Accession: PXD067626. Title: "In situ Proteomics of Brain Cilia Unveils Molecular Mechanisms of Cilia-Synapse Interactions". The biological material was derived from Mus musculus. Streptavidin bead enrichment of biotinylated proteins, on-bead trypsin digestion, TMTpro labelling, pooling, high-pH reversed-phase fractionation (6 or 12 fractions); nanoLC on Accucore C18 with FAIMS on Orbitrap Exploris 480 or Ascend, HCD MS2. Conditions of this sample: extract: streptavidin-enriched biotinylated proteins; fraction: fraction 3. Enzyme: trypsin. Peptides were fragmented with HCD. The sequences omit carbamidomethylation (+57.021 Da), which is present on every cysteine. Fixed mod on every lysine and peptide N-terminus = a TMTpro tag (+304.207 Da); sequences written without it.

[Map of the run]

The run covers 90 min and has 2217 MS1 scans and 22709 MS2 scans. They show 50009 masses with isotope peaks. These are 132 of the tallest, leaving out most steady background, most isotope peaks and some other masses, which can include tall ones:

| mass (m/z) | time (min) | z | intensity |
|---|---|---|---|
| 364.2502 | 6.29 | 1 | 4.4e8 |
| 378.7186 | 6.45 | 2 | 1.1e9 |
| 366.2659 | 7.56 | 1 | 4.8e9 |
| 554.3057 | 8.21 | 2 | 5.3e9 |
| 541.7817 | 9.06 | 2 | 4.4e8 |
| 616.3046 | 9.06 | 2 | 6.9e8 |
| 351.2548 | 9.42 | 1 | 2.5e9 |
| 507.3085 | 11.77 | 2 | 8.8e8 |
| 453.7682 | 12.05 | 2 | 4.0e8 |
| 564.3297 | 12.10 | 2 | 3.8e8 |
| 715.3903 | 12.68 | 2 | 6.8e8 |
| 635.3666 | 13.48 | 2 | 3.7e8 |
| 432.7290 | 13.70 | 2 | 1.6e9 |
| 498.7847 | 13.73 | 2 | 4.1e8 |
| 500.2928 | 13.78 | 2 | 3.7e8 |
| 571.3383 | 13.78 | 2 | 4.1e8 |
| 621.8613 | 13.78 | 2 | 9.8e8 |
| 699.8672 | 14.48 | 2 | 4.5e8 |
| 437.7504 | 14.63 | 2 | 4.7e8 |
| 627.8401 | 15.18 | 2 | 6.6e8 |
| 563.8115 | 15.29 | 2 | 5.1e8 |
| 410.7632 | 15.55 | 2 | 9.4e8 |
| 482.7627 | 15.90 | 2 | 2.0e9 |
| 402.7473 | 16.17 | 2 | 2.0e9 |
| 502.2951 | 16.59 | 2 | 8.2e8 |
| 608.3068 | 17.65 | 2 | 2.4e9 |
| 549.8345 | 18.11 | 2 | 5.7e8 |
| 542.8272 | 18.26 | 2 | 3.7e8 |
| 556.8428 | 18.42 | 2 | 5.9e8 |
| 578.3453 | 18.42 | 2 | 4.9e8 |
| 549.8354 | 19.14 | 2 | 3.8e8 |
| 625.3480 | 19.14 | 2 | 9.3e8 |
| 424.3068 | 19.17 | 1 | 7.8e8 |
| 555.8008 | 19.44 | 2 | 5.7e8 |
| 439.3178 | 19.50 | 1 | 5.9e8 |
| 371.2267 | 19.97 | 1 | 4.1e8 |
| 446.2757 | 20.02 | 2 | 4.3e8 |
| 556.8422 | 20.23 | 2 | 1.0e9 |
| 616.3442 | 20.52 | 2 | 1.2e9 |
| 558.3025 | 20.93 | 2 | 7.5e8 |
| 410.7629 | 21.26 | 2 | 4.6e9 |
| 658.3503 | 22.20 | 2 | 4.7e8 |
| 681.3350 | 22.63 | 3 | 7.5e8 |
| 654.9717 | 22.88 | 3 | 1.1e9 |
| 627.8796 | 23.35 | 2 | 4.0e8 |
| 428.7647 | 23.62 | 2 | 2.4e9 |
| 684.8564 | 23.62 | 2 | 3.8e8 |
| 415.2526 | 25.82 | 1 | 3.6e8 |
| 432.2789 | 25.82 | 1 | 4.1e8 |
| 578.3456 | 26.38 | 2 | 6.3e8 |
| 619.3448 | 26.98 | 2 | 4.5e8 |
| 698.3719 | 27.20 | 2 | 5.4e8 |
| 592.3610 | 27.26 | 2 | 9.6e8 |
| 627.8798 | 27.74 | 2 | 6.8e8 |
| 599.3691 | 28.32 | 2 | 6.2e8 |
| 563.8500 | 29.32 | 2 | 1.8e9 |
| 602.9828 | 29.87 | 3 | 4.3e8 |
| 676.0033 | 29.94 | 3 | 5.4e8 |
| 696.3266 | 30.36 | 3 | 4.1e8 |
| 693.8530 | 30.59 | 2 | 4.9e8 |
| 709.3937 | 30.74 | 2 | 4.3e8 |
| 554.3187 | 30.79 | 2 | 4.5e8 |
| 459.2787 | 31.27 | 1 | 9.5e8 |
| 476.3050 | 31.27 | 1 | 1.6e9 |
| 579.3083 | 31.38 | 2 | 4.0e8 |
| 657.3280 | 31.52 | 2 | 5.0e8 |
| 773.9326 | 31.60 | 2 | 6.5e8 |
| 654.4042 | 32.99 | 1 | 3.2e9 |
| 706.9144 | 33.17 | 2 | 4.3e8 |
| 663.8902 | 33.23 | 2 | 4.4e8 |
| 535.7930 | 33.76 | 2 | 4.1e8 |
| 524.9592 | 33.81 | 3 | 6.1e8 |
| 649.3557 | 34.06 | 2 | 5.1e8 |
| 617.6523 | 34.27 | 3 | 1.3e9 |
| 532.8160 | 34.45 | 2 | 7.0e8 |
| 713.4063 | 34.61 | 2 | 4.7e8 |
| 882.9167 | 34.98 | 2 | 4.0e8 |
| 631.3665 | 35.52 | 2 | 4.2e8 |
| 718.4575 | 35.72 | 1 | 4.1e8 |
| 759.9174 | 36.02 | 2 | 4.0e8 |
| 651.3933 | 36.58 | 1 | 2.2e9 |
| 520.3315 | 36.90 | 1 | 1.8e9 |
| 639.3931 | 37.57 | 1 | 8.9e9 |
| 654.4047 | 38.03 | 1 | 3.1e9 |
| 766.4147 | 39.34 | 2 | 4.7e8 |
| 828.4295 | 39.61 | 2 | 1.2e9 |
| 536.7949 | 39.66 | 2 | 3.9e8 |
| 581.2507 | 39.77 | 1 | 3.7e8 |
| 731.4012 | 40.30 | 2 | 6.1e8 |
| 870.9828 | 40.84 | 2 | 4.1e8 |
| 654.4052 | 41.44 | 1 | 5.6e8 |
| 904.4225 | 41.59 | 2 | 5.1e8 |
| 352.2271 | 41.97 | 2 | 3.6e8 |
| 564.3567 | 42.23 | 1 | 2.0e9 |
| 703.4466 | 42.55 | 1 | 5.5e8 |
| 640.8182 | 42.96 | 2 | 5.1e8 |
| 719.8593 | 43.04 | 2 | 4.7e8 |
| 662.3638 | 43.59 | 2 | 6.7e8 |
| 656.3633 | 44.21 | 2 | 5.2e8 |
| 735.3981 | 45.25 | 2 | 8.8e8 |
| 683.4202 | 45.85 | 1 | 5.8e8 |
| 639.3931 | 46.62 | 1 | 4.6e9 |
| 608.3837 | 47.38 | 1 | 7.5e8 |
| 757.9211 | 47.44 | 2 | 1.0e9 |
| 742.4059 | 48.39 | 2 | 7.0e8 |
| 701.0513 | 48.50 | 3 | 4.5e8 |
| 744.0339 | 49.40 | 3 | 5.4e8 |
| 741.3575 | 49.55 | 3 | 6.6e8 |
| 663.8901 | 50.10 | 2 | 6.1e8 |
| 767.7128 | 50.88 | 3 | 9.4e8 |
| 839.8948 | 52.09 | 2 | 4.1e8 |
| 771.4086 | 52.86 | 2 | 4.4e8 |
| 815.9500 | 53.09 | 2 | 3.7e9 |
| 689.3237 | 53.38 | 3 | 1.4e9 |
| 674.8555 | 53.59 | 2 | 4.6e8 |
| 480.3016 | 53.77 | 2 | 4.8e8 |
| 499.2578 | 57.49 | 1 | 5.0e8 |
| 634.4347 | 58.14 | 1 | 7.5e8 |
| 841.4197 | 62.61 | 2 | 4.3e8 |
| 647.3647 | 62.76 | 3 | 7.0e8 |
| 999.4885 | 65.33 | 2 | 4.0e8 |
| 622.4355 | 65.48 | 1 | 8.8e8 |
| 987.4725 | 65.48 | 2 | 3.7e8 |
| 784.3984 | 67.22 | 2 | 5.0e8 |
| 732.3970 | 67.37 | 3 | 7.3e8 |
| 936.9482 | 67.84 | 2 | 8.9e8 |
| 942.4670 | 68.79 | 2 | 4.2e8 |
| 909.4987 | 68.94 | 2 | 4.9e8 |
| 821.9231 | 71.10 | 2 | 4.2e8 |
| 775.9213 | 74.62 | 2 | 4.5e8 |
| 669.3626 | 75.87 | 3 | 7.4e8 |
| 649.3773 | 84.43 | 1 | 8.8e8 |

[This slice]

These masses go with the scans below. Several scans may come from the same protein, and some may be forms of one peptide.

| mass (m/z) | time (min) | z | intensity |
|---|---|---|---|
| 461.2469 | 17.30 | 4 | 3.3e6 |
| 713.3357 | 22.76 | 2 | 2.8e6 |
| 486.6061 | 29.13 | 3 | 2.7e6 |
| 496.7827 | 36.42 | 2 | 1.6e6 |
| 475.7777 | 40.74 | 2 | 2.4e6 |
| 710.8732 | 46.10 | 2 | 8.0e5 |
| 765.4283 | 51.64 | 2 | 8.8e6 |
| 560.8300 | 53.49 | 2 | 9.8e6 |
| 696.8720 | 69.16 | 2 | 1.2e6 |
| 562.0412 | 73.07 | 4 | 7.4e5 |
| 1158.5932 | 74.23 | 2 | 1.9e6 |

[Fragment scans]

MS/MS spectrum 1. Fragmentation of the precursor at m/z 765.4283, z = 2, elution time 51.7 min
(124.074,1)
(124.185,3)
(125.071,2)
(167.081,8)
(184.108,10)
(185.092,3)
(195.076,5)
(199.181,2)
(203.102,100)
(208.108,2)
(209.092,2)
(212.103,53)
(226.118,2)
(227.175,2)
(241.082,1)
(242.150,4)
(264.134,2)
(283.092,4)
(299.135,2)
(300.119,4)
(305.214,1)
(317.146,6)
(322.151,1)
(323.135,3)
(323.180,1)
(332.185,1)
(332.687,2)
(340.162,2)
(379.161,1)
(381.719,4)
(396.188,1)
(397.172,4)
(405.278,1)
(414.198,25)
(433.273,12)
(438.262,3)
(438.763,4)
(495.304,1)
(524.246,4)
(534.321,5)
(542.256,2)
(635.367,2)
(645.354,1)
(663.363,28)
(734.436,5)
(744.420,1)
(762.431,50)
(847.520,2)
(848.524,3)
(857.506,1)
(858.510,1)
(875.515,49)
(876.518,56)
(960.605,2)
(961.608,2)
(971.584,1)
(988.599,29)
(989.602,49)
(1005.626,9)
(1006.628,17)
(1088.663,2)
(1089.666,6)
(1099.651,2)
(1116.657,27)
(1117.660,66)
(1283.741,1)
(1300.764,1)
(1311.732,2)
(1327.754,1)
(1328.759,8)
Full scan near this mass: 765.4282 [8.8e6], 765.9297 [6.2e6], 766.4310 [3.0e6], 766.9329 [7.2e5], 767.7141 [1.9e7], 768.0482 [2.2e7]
Ion assignments:
184.11 → internal-PN-CO
185.09 → y2-H2O
199.18 → internal-LL-CO
203.10 → y2
212.10 → internal-PN
226.12 → internal-QP
227.18 → internal-LL
242.15 → internal-LQ
299.14 → y3-H2O
300.12 → y3-NH3
305.21 → whole tag
317.15 → y3
340.16 → internal-QPN
396.19 → y4-H2O
397.17 → y4-NH3
405.28 → a1
414.20 → y4
433.27 → b1
524.25 → y5-H2O
534.32 → b2
542.26 → y5
635.37 → a3
645.35 → b3-H2O
663.36 → b3
734.44 → a4
744.42 → b4-H2O
762.43 → b4
847.52 → a5
857.51 → b5-H2O
858.51 → b5-H2O isotope
875.52 → b5
960.61 → a6
988.60 → b6
1088.66 → a7
1116.66 → b7
1327.75 → b9
Candidates: {"QTEVLLQPNPS": "99%"}

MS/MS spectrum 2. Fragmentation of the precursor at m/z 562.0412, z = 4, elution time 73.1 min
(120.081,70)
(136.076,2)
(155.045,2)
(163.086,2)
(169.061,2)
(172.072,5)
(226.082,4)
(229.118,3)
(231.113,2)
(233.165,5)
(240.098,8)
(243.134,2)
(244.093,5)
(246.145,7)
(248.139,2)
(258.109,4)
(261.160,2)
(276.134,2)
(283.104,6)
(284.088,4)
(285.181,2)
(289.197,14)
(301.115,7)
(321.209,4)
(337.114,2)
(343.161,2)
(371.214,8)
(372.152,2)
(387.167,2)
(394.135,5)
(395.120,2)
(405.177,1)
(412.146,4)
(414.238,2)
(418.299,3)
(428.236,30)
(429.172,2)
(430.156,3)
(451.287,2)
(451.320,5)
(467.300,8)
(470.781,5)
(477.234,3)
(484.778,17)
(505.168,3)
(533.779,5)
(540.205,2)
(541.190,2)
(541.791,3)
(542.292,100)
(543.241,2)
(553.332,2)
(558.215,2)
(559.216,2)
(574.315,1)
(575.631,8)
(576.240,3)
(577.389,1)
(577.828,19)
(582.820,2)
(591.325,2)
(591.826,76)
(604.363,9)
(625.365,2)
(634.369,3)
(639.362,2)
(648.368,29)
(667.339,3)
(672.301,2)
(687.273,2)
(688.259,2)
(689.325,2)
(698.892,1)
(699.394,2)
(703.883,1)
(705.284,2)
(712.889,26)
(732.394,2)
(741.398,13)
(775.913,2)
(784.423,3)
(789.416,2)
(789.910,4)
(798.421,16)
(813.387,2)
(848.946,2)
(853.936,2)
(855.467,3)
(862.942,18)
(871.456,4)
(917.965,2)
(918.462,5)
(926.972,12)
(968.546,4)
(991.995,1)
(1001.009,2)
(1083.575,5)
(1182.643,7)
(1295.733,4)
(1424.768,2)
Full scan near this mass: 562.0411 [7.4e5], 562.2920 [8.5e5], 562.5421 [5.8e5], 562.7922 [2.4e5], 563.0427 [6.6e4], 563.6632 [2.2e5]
Ion assignments:
120.08 → Imm-F
172.07 → internal-GN
226.08 → internal-NE-H2O
229.12 → y2-NH3
233.17 → internal-FI-CO
240.10 → internal-EQ-H2O
243.13 → internal-LE
244.09 → internal-NE
246.15 → y2
248.14 → internal-QF-CO
258.11 → internal-EQ
261.16 → internal-FI
276.13 → internal-QF
283.10 → internal-EGN-H2O
301.12 → internal-EGN
343.16 → internal-NID
371.21 → b4^2
372.15 → internal-NEQ
387.17 → internal-EQF-H2O
405.18 → internal-EQF
418.30 → b1
428.24 → b5^2
429.17 → internal-GNEQ
430.16 → internal-EGNE
484.78 → b6^2
533.78 → b7-NH3^2
542.29 → b7^2
582.82 → b8-H2O^2
591.83 → b8^2
604.36 → b3
639.36 → b9-H2O^2
648.37 → b9^2
703.88 → b10-H2O^2
712.89 → b10^2
732.39 → b11-H2O^2
741.40 → b11^2
789.42 → b12-H2O^2
789.91 → b12-NH3^2
798.42 → b12^2
853.94 → b13-H2O^2
855.47 → b5
862.94 → b13^2
917.97 → b14-H2O^2
918.46 → b14-NH3^2
926.97 → b14^2
968.55 → b6
992.00 → b15-NH3^2
1083.58 → b7
1182.64 → b8
1295.73 → b9
1424.77 → b10
Candidates: {"LGEHNIDVLEGNEQFIN": "99%"}

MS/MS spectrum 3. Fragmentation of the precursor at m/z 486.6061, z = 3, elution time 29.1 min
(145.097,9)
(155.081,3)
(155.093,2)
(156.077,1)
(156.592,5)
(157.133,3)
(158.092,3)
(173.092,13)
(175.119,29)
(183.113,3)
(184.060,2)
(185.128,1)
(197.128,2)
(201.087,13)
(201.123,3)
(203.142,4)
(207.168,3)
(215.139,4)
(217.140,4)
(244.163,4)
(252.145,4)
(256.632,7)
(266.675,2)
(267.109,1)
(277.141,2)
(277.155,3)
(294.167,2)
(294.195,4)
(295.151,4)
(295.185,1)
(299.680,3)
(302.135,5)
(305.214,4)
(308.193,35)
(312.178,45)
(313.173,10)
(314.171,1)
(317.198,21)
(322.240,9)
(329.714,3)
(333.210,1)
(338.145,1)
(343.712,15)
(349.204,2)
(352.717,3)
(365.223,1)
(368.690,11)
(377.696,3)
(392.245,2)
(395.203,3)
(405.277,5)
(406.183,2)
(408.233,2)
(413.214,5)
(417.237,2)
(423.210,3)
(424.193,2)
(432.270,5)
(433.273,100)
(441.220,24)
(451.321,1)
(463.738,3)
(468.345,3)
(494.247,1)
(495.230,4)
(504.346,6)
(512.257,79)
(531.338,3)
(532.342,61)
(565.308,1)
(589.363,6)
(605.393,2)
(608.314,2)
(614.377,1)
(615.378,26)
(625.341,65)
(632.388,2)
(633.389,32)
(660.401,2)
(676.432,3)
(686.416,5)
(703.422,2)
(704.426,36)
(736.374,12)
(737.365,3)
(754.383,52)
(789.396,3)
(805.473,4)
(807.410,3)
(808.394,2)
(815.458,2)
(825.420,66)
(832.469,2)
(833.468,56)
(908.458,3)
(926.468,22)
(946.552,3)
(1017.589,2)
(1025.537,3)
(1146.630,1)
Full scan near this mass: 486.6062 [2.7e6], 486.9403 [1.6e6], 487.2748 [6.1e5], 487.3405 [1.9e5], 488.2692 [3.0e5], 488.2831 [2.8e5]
Ion assignments:
145.10 → internal-TA-CO
155.08 → internal-TA-H2O
156.59 → y2^2
157.13 → internal-LA-CO
158.09 → y1-NH3
173.09 → internal-TA
175.12 → y1
183.11 → internal-VT-H2O
185.13 → internal-LA
201.09 → internal-AE
201.12 → internal-VT
256.63 → y4^2
267.11 → internal-EH
294.17 → y2-H2O
295.15 → y2-NH3
302.14 → internal-TAE
305.21 → whole tag
312.18 → y2
313.17 → y5^2
314.17 → internal-AEL
338.15 → internal-AEH
368.69 → y6-H2O^2
377.70 → y6^2
405.28 → a1
413.21 → y7^2
423.21 → y3-H2O
424.19 → y3-NH3
433.27 → b1
441.22 → y3
463.74 → y8^2
494.25 → y4-H2O
495.23 → y4-NH3
504.35 → a2
512.26 → y4
532.34 → b2
605.39 → a3
608.31 → y5-NH3
615.38 → b3-H2O
625.34 → y5
633.39 → b3
676.43 → a4
686.42 → b4-H2O
704.43 → b4
736.37 → y6-H2O
754.38 → y6
805.47 → a5
807.41 → y7-H2O
808.39 → y7-NH3
815.46 → b5-H2O
825.42 → y7
833.47 → b5
908.46 → y8-H2O
926.47 → y8
946.55 → b6
1017.59 → b7
1025.54 → y9
1146.63 → b8
Candidates: {"QVTAELAEHR": "99%"}

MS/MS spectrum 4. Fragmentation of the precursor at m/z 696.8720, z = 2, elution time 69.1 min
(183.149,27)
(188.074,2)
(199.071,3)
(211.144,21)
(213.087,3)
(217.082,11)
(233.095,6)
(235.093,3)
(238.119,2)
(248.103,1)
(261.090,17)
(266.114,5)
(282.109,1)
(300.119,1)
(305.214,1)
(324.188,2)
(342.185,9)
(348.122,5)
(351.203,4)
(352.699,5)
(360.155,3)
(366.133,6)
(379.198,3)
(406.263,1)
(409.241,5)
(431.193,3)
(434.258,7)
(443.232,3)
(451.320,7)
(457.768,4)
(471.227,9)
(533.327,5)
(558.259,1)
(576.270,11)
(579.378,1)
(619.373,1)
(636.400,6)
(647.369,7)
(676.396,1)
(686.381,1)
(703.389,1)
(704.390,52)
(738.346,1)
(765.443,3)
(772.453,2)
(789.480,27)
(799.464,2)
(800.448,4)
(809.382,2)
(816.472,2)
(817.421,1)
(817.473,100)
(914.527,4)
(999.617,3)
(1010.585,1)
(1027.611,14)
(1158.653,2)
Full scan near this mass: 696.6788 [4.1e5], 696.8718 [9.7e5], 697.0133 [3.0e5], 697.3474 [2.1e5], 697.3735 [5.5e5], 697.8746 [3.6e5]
Ion assignments:
183.15 → internal-LP-CO
211.14 → internal-LP
217.08 → y2-H2O
233.10 → internal-ME-CO
235.09 → y2
261.09 → internal-ME
305.21 → whole tag
342.19 → internal-PIM
348.12 → y3-H2O
366.13 → y3
406.26 → a1
434.26 → b1
471.23 → internal-PIME
533.33 → b2
558.26 → y5-H2O
576.27 → y5
619.37 → a3
647.37 → b3
676.40 → a4
686.38 → b4-H2O
704.39 → b4
789.48 → a5
799.46 → b5-H2O
800.45 → b5-NH3
817.47 → b5
914.53 → b6
999.62 → a7
1010.59 → b7-NH3
1027.61 → b7
1158.65 → b8
Candidates: {"EVNGLPIMES": "99%"}

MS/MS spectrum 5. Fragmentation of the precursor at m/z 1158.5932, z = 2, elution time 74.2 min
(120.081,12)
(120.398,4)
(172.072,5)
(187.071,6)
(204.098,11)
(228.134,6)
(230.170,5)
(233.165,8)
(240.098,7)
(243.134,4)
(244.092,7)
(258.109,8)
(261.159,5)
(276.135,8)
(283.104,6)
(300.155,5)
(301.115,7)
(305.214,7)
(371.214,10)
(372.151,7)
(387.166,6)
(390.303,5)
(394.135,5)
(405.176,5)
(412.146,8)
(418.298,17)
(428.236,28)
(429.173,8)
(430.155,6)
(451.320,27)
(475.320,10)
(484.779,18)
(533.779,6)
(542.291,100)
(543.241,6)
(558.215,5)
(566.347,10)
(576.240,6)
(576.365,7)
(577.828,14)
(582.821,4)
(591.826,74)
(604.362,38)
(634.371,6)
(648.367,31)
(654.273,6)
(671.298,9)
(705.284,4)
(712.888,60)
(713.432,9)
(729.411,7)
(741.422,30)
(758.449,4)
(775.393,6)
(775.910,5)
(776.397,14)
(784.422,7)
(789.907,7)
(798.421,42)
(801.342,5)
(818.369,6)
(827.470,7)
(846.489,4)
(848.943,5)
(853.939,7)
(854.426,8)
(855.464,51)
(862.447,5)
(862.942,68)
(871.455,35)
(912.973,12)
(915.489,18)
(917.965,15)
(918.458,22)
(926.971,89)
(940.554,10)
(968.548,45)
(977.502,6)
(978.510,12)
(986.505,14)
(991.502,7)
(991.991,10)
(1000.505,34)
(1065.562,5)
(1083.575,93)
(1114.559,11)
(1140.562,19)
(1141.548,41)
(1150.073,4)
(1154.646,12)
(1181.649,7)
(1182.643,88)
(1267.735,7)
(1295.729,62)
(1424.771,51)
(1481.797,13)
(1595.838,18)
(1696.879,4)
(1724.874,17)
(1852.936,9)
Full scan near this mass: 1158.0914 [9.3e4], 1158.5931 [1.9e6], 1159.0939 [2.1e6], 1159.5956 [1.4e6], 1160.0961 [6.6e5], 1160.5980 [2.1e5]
Against scan 2, the neutral mass is about 71.04 Da heavier. Recurring here: that scan's b8, b9, b9^2, b10, b10^2, b12^2, b13^2 and b14^2.
Ion assignments:
120.08 → Imm-F
172.07 → internal-GN
187.07 → y2-NH3
204.10 → y2
228.13 → internal-NI
233.17 → internal-FI-CO
240.10 → internal-EQ-H2O
243.13 → internal-LE
244.09 → internal-NE
258.11 → internal-EQ
261.16 → internal-FI
276.14 → internal-QF
283.10 → internal-EGN-H2O
300.16 → y3-NH3
301.12 → internal-EGN
305.21 → whole tag
372.15 → internal-NEQ
387.17 → internal-EQF-H2O
390.30 → a1
405.18 → internal-EQF
418.30 → b1
429.17 → internal-GNEQ
430.16 → internal-EGNE
475.32 → b2
576.37 → a3
604.36 → b3
648.37 → b9^2
712.89 → b10^2
741.42 → b4
789.91 → b12-NH3^2
798.42 → b12^2
818.37 → y7-NH3
827.47 → a5
853.94 → b13-H2O^2
854.43 → b13-NH3^2
855.46 → b5
862.94 → b13^2
917.97 → b14-H2O^2
918.46 → b14-NH3^2
926.97 → b14^2
940.55 → a6
968.55 → b6
991.50 → b15-H2O^2
991.99 → b15-NH3^2
1000.51 → b15^2
1065.56 → b7-H2O
1083.58 → b7
1150.07 → parent-NH3^2
1154.65 → a8
1182.64 → b8
1267.74 → a9
1295.73 → b9
1424.77 → b10
1481.80 → b11
1595.84 → b12
1696.88 → a13
1724.87 → b13
1852.94 → b14
Candidates: {"LGEHNIDVLEGNEQFINA": "99%"}

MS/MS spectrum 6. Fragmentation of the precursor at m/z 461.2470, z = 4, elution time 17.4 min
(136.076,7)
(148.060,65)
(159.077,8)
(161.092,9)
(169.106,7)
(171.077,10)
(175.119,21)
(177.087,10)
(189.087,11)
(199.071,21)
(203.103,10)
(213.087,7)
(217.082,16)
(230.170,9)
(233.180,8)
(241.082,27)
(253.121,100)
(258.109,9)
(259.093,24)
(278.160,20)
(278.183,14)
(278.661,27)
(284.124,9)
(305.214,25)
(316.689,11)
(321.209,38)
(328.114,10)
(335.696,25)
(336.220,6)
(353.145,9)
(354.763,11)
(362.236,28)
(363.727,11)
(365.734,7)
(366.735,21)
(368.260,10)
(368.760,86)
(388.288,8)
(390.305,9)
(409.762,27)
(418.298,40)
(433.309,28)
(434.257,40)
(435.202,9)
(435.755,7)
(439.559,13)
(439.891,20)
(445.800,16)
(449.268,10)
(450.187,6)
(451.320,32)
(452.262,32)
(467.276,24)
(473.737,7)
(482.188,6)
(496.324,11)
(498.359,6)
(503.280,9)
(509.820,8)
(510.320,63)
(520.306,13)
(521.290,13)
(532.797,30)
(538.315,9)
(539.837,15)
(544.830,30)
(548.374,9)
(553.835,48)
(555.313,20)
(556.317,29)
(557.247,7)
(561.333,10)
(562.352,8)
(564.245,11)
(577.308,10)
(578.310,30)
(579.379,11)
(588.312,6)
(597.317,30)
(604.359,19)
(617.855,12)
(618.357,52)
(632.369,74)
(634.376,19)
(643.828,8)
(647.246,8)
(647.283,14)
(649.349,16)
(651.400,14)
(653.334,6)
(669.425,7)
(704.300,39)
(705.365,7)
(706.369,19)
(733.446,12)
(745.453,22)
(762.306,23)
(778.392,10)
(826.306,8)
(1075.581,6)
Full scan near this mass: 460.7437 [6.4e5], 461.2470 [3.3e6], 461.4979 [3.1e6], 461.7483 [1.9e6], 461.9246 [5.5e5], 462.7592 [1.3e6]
Ion assignments:
305.21 → whole tag
409.76 → y4^2
433.31 → y1-H2O
434.26 → b1
451.32 → y1
467.28 → y5^2
503.28 → b2-H2O
521.29 → b2
532.80 → y6^2
548.37 → y2
588.31 → y7-H2O^2
597.32 → y7^2
649.35 → b3
778.39 → b4
Candidates: {"ESQEMDNRPK": "90%"}

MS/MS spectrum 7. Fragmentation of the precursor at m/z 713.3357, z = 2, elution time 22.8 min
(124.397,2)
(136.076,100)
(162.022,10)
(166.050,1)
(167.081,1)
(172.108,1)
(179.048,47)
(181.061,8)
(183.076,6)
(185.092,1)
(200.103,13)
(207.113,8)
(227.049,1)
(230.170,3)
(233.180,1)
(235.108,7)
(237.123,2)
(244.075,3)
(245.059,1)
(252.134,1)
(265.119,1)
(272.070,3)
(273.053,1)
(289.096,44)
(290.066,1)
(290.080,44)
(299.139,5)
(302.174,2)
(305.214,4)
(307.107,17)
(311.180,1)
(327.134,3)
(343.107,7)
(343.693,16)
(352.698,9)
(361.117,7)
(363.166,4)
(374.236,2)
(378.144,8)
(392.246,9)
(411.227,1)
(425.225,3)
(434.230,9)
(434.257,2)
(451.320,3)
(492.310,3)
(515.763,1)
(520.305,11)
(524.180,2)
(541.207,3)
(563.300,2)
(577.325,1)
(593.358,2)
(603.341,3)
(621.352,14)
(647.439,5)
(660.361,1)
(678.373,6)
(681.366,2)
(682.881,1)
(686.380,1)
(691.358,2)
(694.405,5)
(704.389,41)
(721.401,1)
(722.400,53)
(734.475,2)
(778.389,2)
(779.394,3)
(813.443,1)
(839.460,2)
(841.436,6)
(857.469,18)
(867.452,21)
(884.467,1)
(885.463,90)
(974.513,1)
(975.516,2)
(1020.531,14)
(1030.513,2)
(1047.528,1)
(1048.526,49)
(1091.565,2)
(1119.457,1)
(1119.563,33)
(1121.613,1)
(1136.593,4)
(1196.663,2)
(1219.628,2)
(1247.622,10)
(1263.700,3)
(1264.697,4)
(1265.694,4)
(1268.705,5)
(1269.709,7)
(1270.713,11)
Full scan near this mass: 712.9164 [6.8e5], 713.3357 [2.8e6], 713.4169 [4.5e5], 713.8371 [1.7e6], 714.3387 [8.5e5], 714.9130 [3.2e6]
Ion assignments:
136.08 → Imm-Y
172.11 → internal-AQ-CO
179.05 → y1
200.10 → internal-AQ
207.11 → internal-YA-CO
235.11 → internal-YA
237.12 → internal-TY-CO
265.12 → internal-TY
289.10 → y2-H2O
290.08 → y2-NH3
299.14 → internal-YY-CO
305.21 → whole tag
307.11 → y2
327.13 → internal-YY
361.12 → y3-NH3
363.17 → internal-YAQ
378.14 → y3
392.25 → b1
492.31 → a2
520.31 → b2
524.18 → y4-NH3
541.21 → y4
593.36 → a3
603.34 → b3-H2O
621.35 → b3
694.41 → a4
704.39 → b4-H2O
722.40 → b4
857.47 → a5
867.45 → b5-H2O
885.46 → b5
1020.53 → a6
1030.51 → b6-H2O
1048.53 → b6
1091.57 → a7
1119.56 → b7
1219.63 → a8
1247.62 → b8
Candidates: {"SQTTYYAQC": "99%"}

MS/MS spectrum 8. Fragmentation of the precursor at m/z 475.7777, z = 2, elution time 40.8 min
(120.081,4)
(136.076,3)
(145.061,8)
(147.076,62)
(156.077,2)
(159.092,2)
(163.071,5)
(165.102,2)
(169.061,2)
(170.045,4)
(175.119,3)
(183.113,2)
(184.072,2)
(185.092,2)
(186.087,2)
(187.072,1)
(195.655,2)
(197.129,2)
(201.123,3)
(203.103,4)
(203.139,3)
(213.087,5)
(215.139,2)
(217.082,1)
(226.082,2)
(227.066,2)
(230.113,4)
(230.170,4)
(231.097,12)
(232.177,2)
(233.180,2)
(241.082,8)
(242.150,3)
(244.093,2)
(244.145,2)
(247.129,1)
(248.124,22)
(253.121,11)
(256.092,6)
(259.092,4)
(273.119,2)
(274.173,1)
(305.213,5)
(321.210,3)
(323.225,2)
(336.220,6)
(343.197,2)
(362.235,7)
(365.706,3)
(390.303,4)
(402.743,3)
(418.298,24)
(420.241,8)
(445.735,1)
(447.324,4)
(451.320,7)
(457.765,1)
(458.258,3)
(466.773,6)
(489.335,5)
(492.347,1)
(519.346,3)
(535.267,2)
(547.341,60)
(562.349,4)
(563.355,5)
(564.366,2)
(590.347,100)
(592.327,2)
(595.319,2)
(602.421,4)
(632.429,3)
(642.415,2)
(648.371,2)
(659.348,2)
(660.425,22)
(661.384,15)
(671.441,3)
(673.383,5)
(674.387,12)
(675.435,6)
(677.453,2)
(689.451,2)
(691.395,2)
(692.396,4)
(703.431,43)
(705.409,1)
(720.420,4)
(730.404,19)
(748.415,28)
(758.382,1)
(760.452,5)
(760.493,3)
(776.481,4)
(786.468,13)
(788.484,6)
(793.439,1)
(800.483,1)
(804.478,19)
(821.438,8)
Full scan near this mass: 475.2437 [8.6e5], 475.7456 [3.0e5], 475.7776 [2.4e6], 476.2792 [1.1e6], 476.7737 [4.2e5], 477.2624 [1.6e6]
Ion assignments:
147.08 → y2
230.11 → y3-H2O
248.12 → y3
305.21 → whole tag
343.20 → y4-H2O
420.24 → b1
466.77 → parent-H2O^2
562.35 → a3
590.35 → b3
675.44 → a4
703.43 → b4
776.48 → a5
786.47 → b5-H2O
804.48 → b5
Candidates: {"DAVLTGA": "45%", "DAVITGA": "5%"}

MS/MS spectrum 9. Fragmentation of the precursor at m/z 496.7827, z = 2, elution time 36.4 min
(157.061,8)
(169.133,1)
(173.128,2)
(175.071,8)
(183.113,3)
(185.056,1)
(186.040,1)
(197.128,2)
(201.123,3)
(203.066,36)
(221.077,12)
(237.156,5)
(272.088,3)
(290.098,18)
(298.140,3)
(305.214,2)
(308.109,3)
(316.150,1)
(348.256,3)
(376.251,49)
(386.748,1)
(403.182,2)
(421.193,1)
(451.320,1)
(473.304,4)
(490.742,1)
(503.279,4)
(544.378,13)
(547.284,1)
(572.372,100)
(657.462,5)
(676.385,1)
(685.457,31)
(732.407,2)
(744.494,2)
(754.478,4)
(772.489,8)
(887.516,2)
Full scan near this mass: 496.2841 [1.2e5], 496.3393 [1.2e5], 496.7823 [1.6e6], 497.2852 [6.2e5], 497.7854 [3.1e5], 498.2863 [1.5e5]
Ion assignments:
169.13 → internal-PV-CO
173.13 → internal-LS-CO
183.11 → internal-LS-H2O
197.13 → internal-PV
201.12 → internal-LS
203.07 → y2-H2O
221.08 → y2
290.10 → y3-H2O
298.14 → internal-LSD-H2O
305.21 → whole tag
308.11 → y3
316.15 → internal-LSD
348.26 → a1
376.25 → b1
403.18 → y4-H2O
421.19 → y4
473.30 → b2
544.38 → a3
572.37 → b3
657.46 → a4
685.46 → b4
744.49 → a5
754.48 → b5-H2O
772.49 → b5
887.52 → b6
Candidates: {"APVLSDS": "99%"}

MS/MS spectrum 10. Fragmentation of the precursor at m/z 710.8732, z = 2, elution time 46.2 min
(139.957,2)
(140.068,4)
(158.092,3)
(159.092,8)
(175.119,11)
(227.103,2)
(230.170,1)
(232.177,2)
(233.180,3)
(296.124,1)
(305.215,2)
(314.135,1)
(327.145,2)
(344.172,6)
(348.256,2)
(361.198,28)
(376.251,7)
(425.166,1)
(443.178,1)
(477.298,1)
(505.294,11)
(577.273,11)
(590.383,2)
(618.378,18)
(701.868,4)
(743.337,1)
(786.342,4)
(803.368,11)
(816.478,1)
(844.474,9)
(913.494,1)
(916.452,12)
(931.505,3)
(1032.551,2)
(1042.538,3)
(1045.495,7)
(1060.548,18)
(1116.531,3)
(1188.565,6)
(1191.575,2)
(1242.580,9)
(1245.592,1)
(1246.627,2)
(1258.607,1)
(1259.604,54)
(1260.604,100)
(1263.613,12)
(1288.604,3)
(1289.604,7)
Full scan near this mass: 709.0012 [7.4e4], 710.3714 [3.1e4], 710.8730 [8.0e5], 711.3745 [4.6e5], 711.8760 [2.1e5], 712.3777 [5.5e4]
Ion assignments:
158.09 → y1-NH3
159.09 → Imm-W
175.12 → y1
227.10 → internal-PE
296.12 → internal-PES-H2O
305.22 → whole tag
314.14 → internal-PES
344.17 → y2-NH3
348.26 → a1
361.20 → y2
376.25 → b1
443.18 → internal-PESE
477.30 → a2
505.29 → b2
577.27 → y4
590.38 → a3
618.38 → b3
701.87 → parent-H2O^2
786.34 → y6-NH3
803.37 → y6
816.48 → a5
844.47 → b5
913.49 → b6-H2O
916.45 → y7
931.51 → b6
1032.55 → a7
1042.54 → b7-H2O
1045.50 → y8
1060.55 → b7
1246.63 → b8
Candidates: {"AELPESEWR": "99%"}

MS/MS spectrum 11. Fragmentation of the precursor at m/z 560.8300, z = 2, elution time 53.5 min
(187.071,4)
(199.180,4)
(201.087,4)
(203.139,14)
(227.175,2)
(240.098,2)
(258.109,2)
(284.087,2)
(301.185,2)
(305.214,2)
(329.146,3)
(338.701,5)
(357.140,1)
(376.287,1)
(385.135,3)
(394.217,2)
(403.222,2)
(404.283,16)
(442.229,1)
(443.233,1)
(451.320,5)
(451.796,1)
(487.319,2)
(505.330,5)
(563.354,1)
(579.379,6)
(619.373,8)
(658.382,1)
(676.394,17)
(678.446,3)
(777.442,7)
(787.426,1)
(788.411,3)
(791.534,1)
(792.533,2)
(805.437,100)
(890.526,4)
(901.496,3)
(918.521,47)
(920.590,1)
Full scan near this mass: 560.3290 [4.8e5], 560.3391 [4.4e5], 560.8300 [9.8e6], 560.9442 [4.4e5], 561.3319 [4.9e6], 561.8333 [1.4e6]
Ion assignments:
187.07 → internal-GE
199.18 → internal-LL-CO
203.14 → y2
227.18 → internal-LL
305.21 → whole tag
376.29 → a1
404.28 → b1
487.32 → b2-H2O
505.33 → b2
619.37 → b3
658.38 → b4-H2O
676.39 → b4
777.44 → a5
787.43 → b5-H2O
788.41 → b5-NH3
805.44 → b5
890.53 → a6
901.50 → b6-NH3
918.52 → b6
Candidates: {"VTNGELLA": "99%"}

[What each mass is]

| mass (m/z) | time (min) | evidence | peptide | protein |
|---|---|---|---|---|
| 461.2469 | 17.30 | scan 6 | ESQEMDNRPK | Necap1 |
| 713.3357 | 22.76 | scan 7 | SQTTYYAQC | Sh3glb2 |
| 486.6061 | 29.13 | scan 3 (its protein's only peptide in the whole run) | QVTAELAEHR | Psd2 (rests on one peptide) |
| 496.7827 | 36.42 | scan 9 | APVLSDS | Trypsin (P00761) of Sus scrofa, a contaminant |
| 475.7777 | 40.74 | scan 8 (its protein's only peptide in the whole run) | DAVLTGA (only a guess) | Hdac10 (or a close relative), if the peptide is right (rests on one peptide) |
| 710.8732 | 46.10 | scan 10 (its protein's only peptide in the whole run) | AELPESEWR | Zfyve26 (rests on one peptide) |
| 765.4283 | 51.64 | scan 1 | QTEVLLQPNPS | Sh3glb2 |
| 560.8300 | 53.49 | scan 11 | VTNGELLA | Sh3glb2 |
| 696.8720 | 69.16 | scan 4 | EVNGLPIMES | Ndufb11 |
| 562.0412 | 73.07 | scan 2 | LGEHNIDVLEGNEQFIN | Trypsin (P00761) of Sus scrofa, a contaminant |
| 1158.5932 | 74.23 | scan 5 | LGEHNIDVLEGNEQFINA | Trypsin (P00761) of Sus scrofa, a contaminant |

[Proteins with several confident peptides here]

- Scans 1, 7 and 11: 3 peptides of Endophilin-B2 (Sh3glb2, Q8R3V5). These scans cover residues 59-69, 88-95 and 259-267 of its 400 residues.
- Scans 2, 5 and 9: 3 peptides of Trypsin (P00761, Sus scrofa), a common contaminant. These scans cover residues 58-75 and 148-154 of its 231 residues.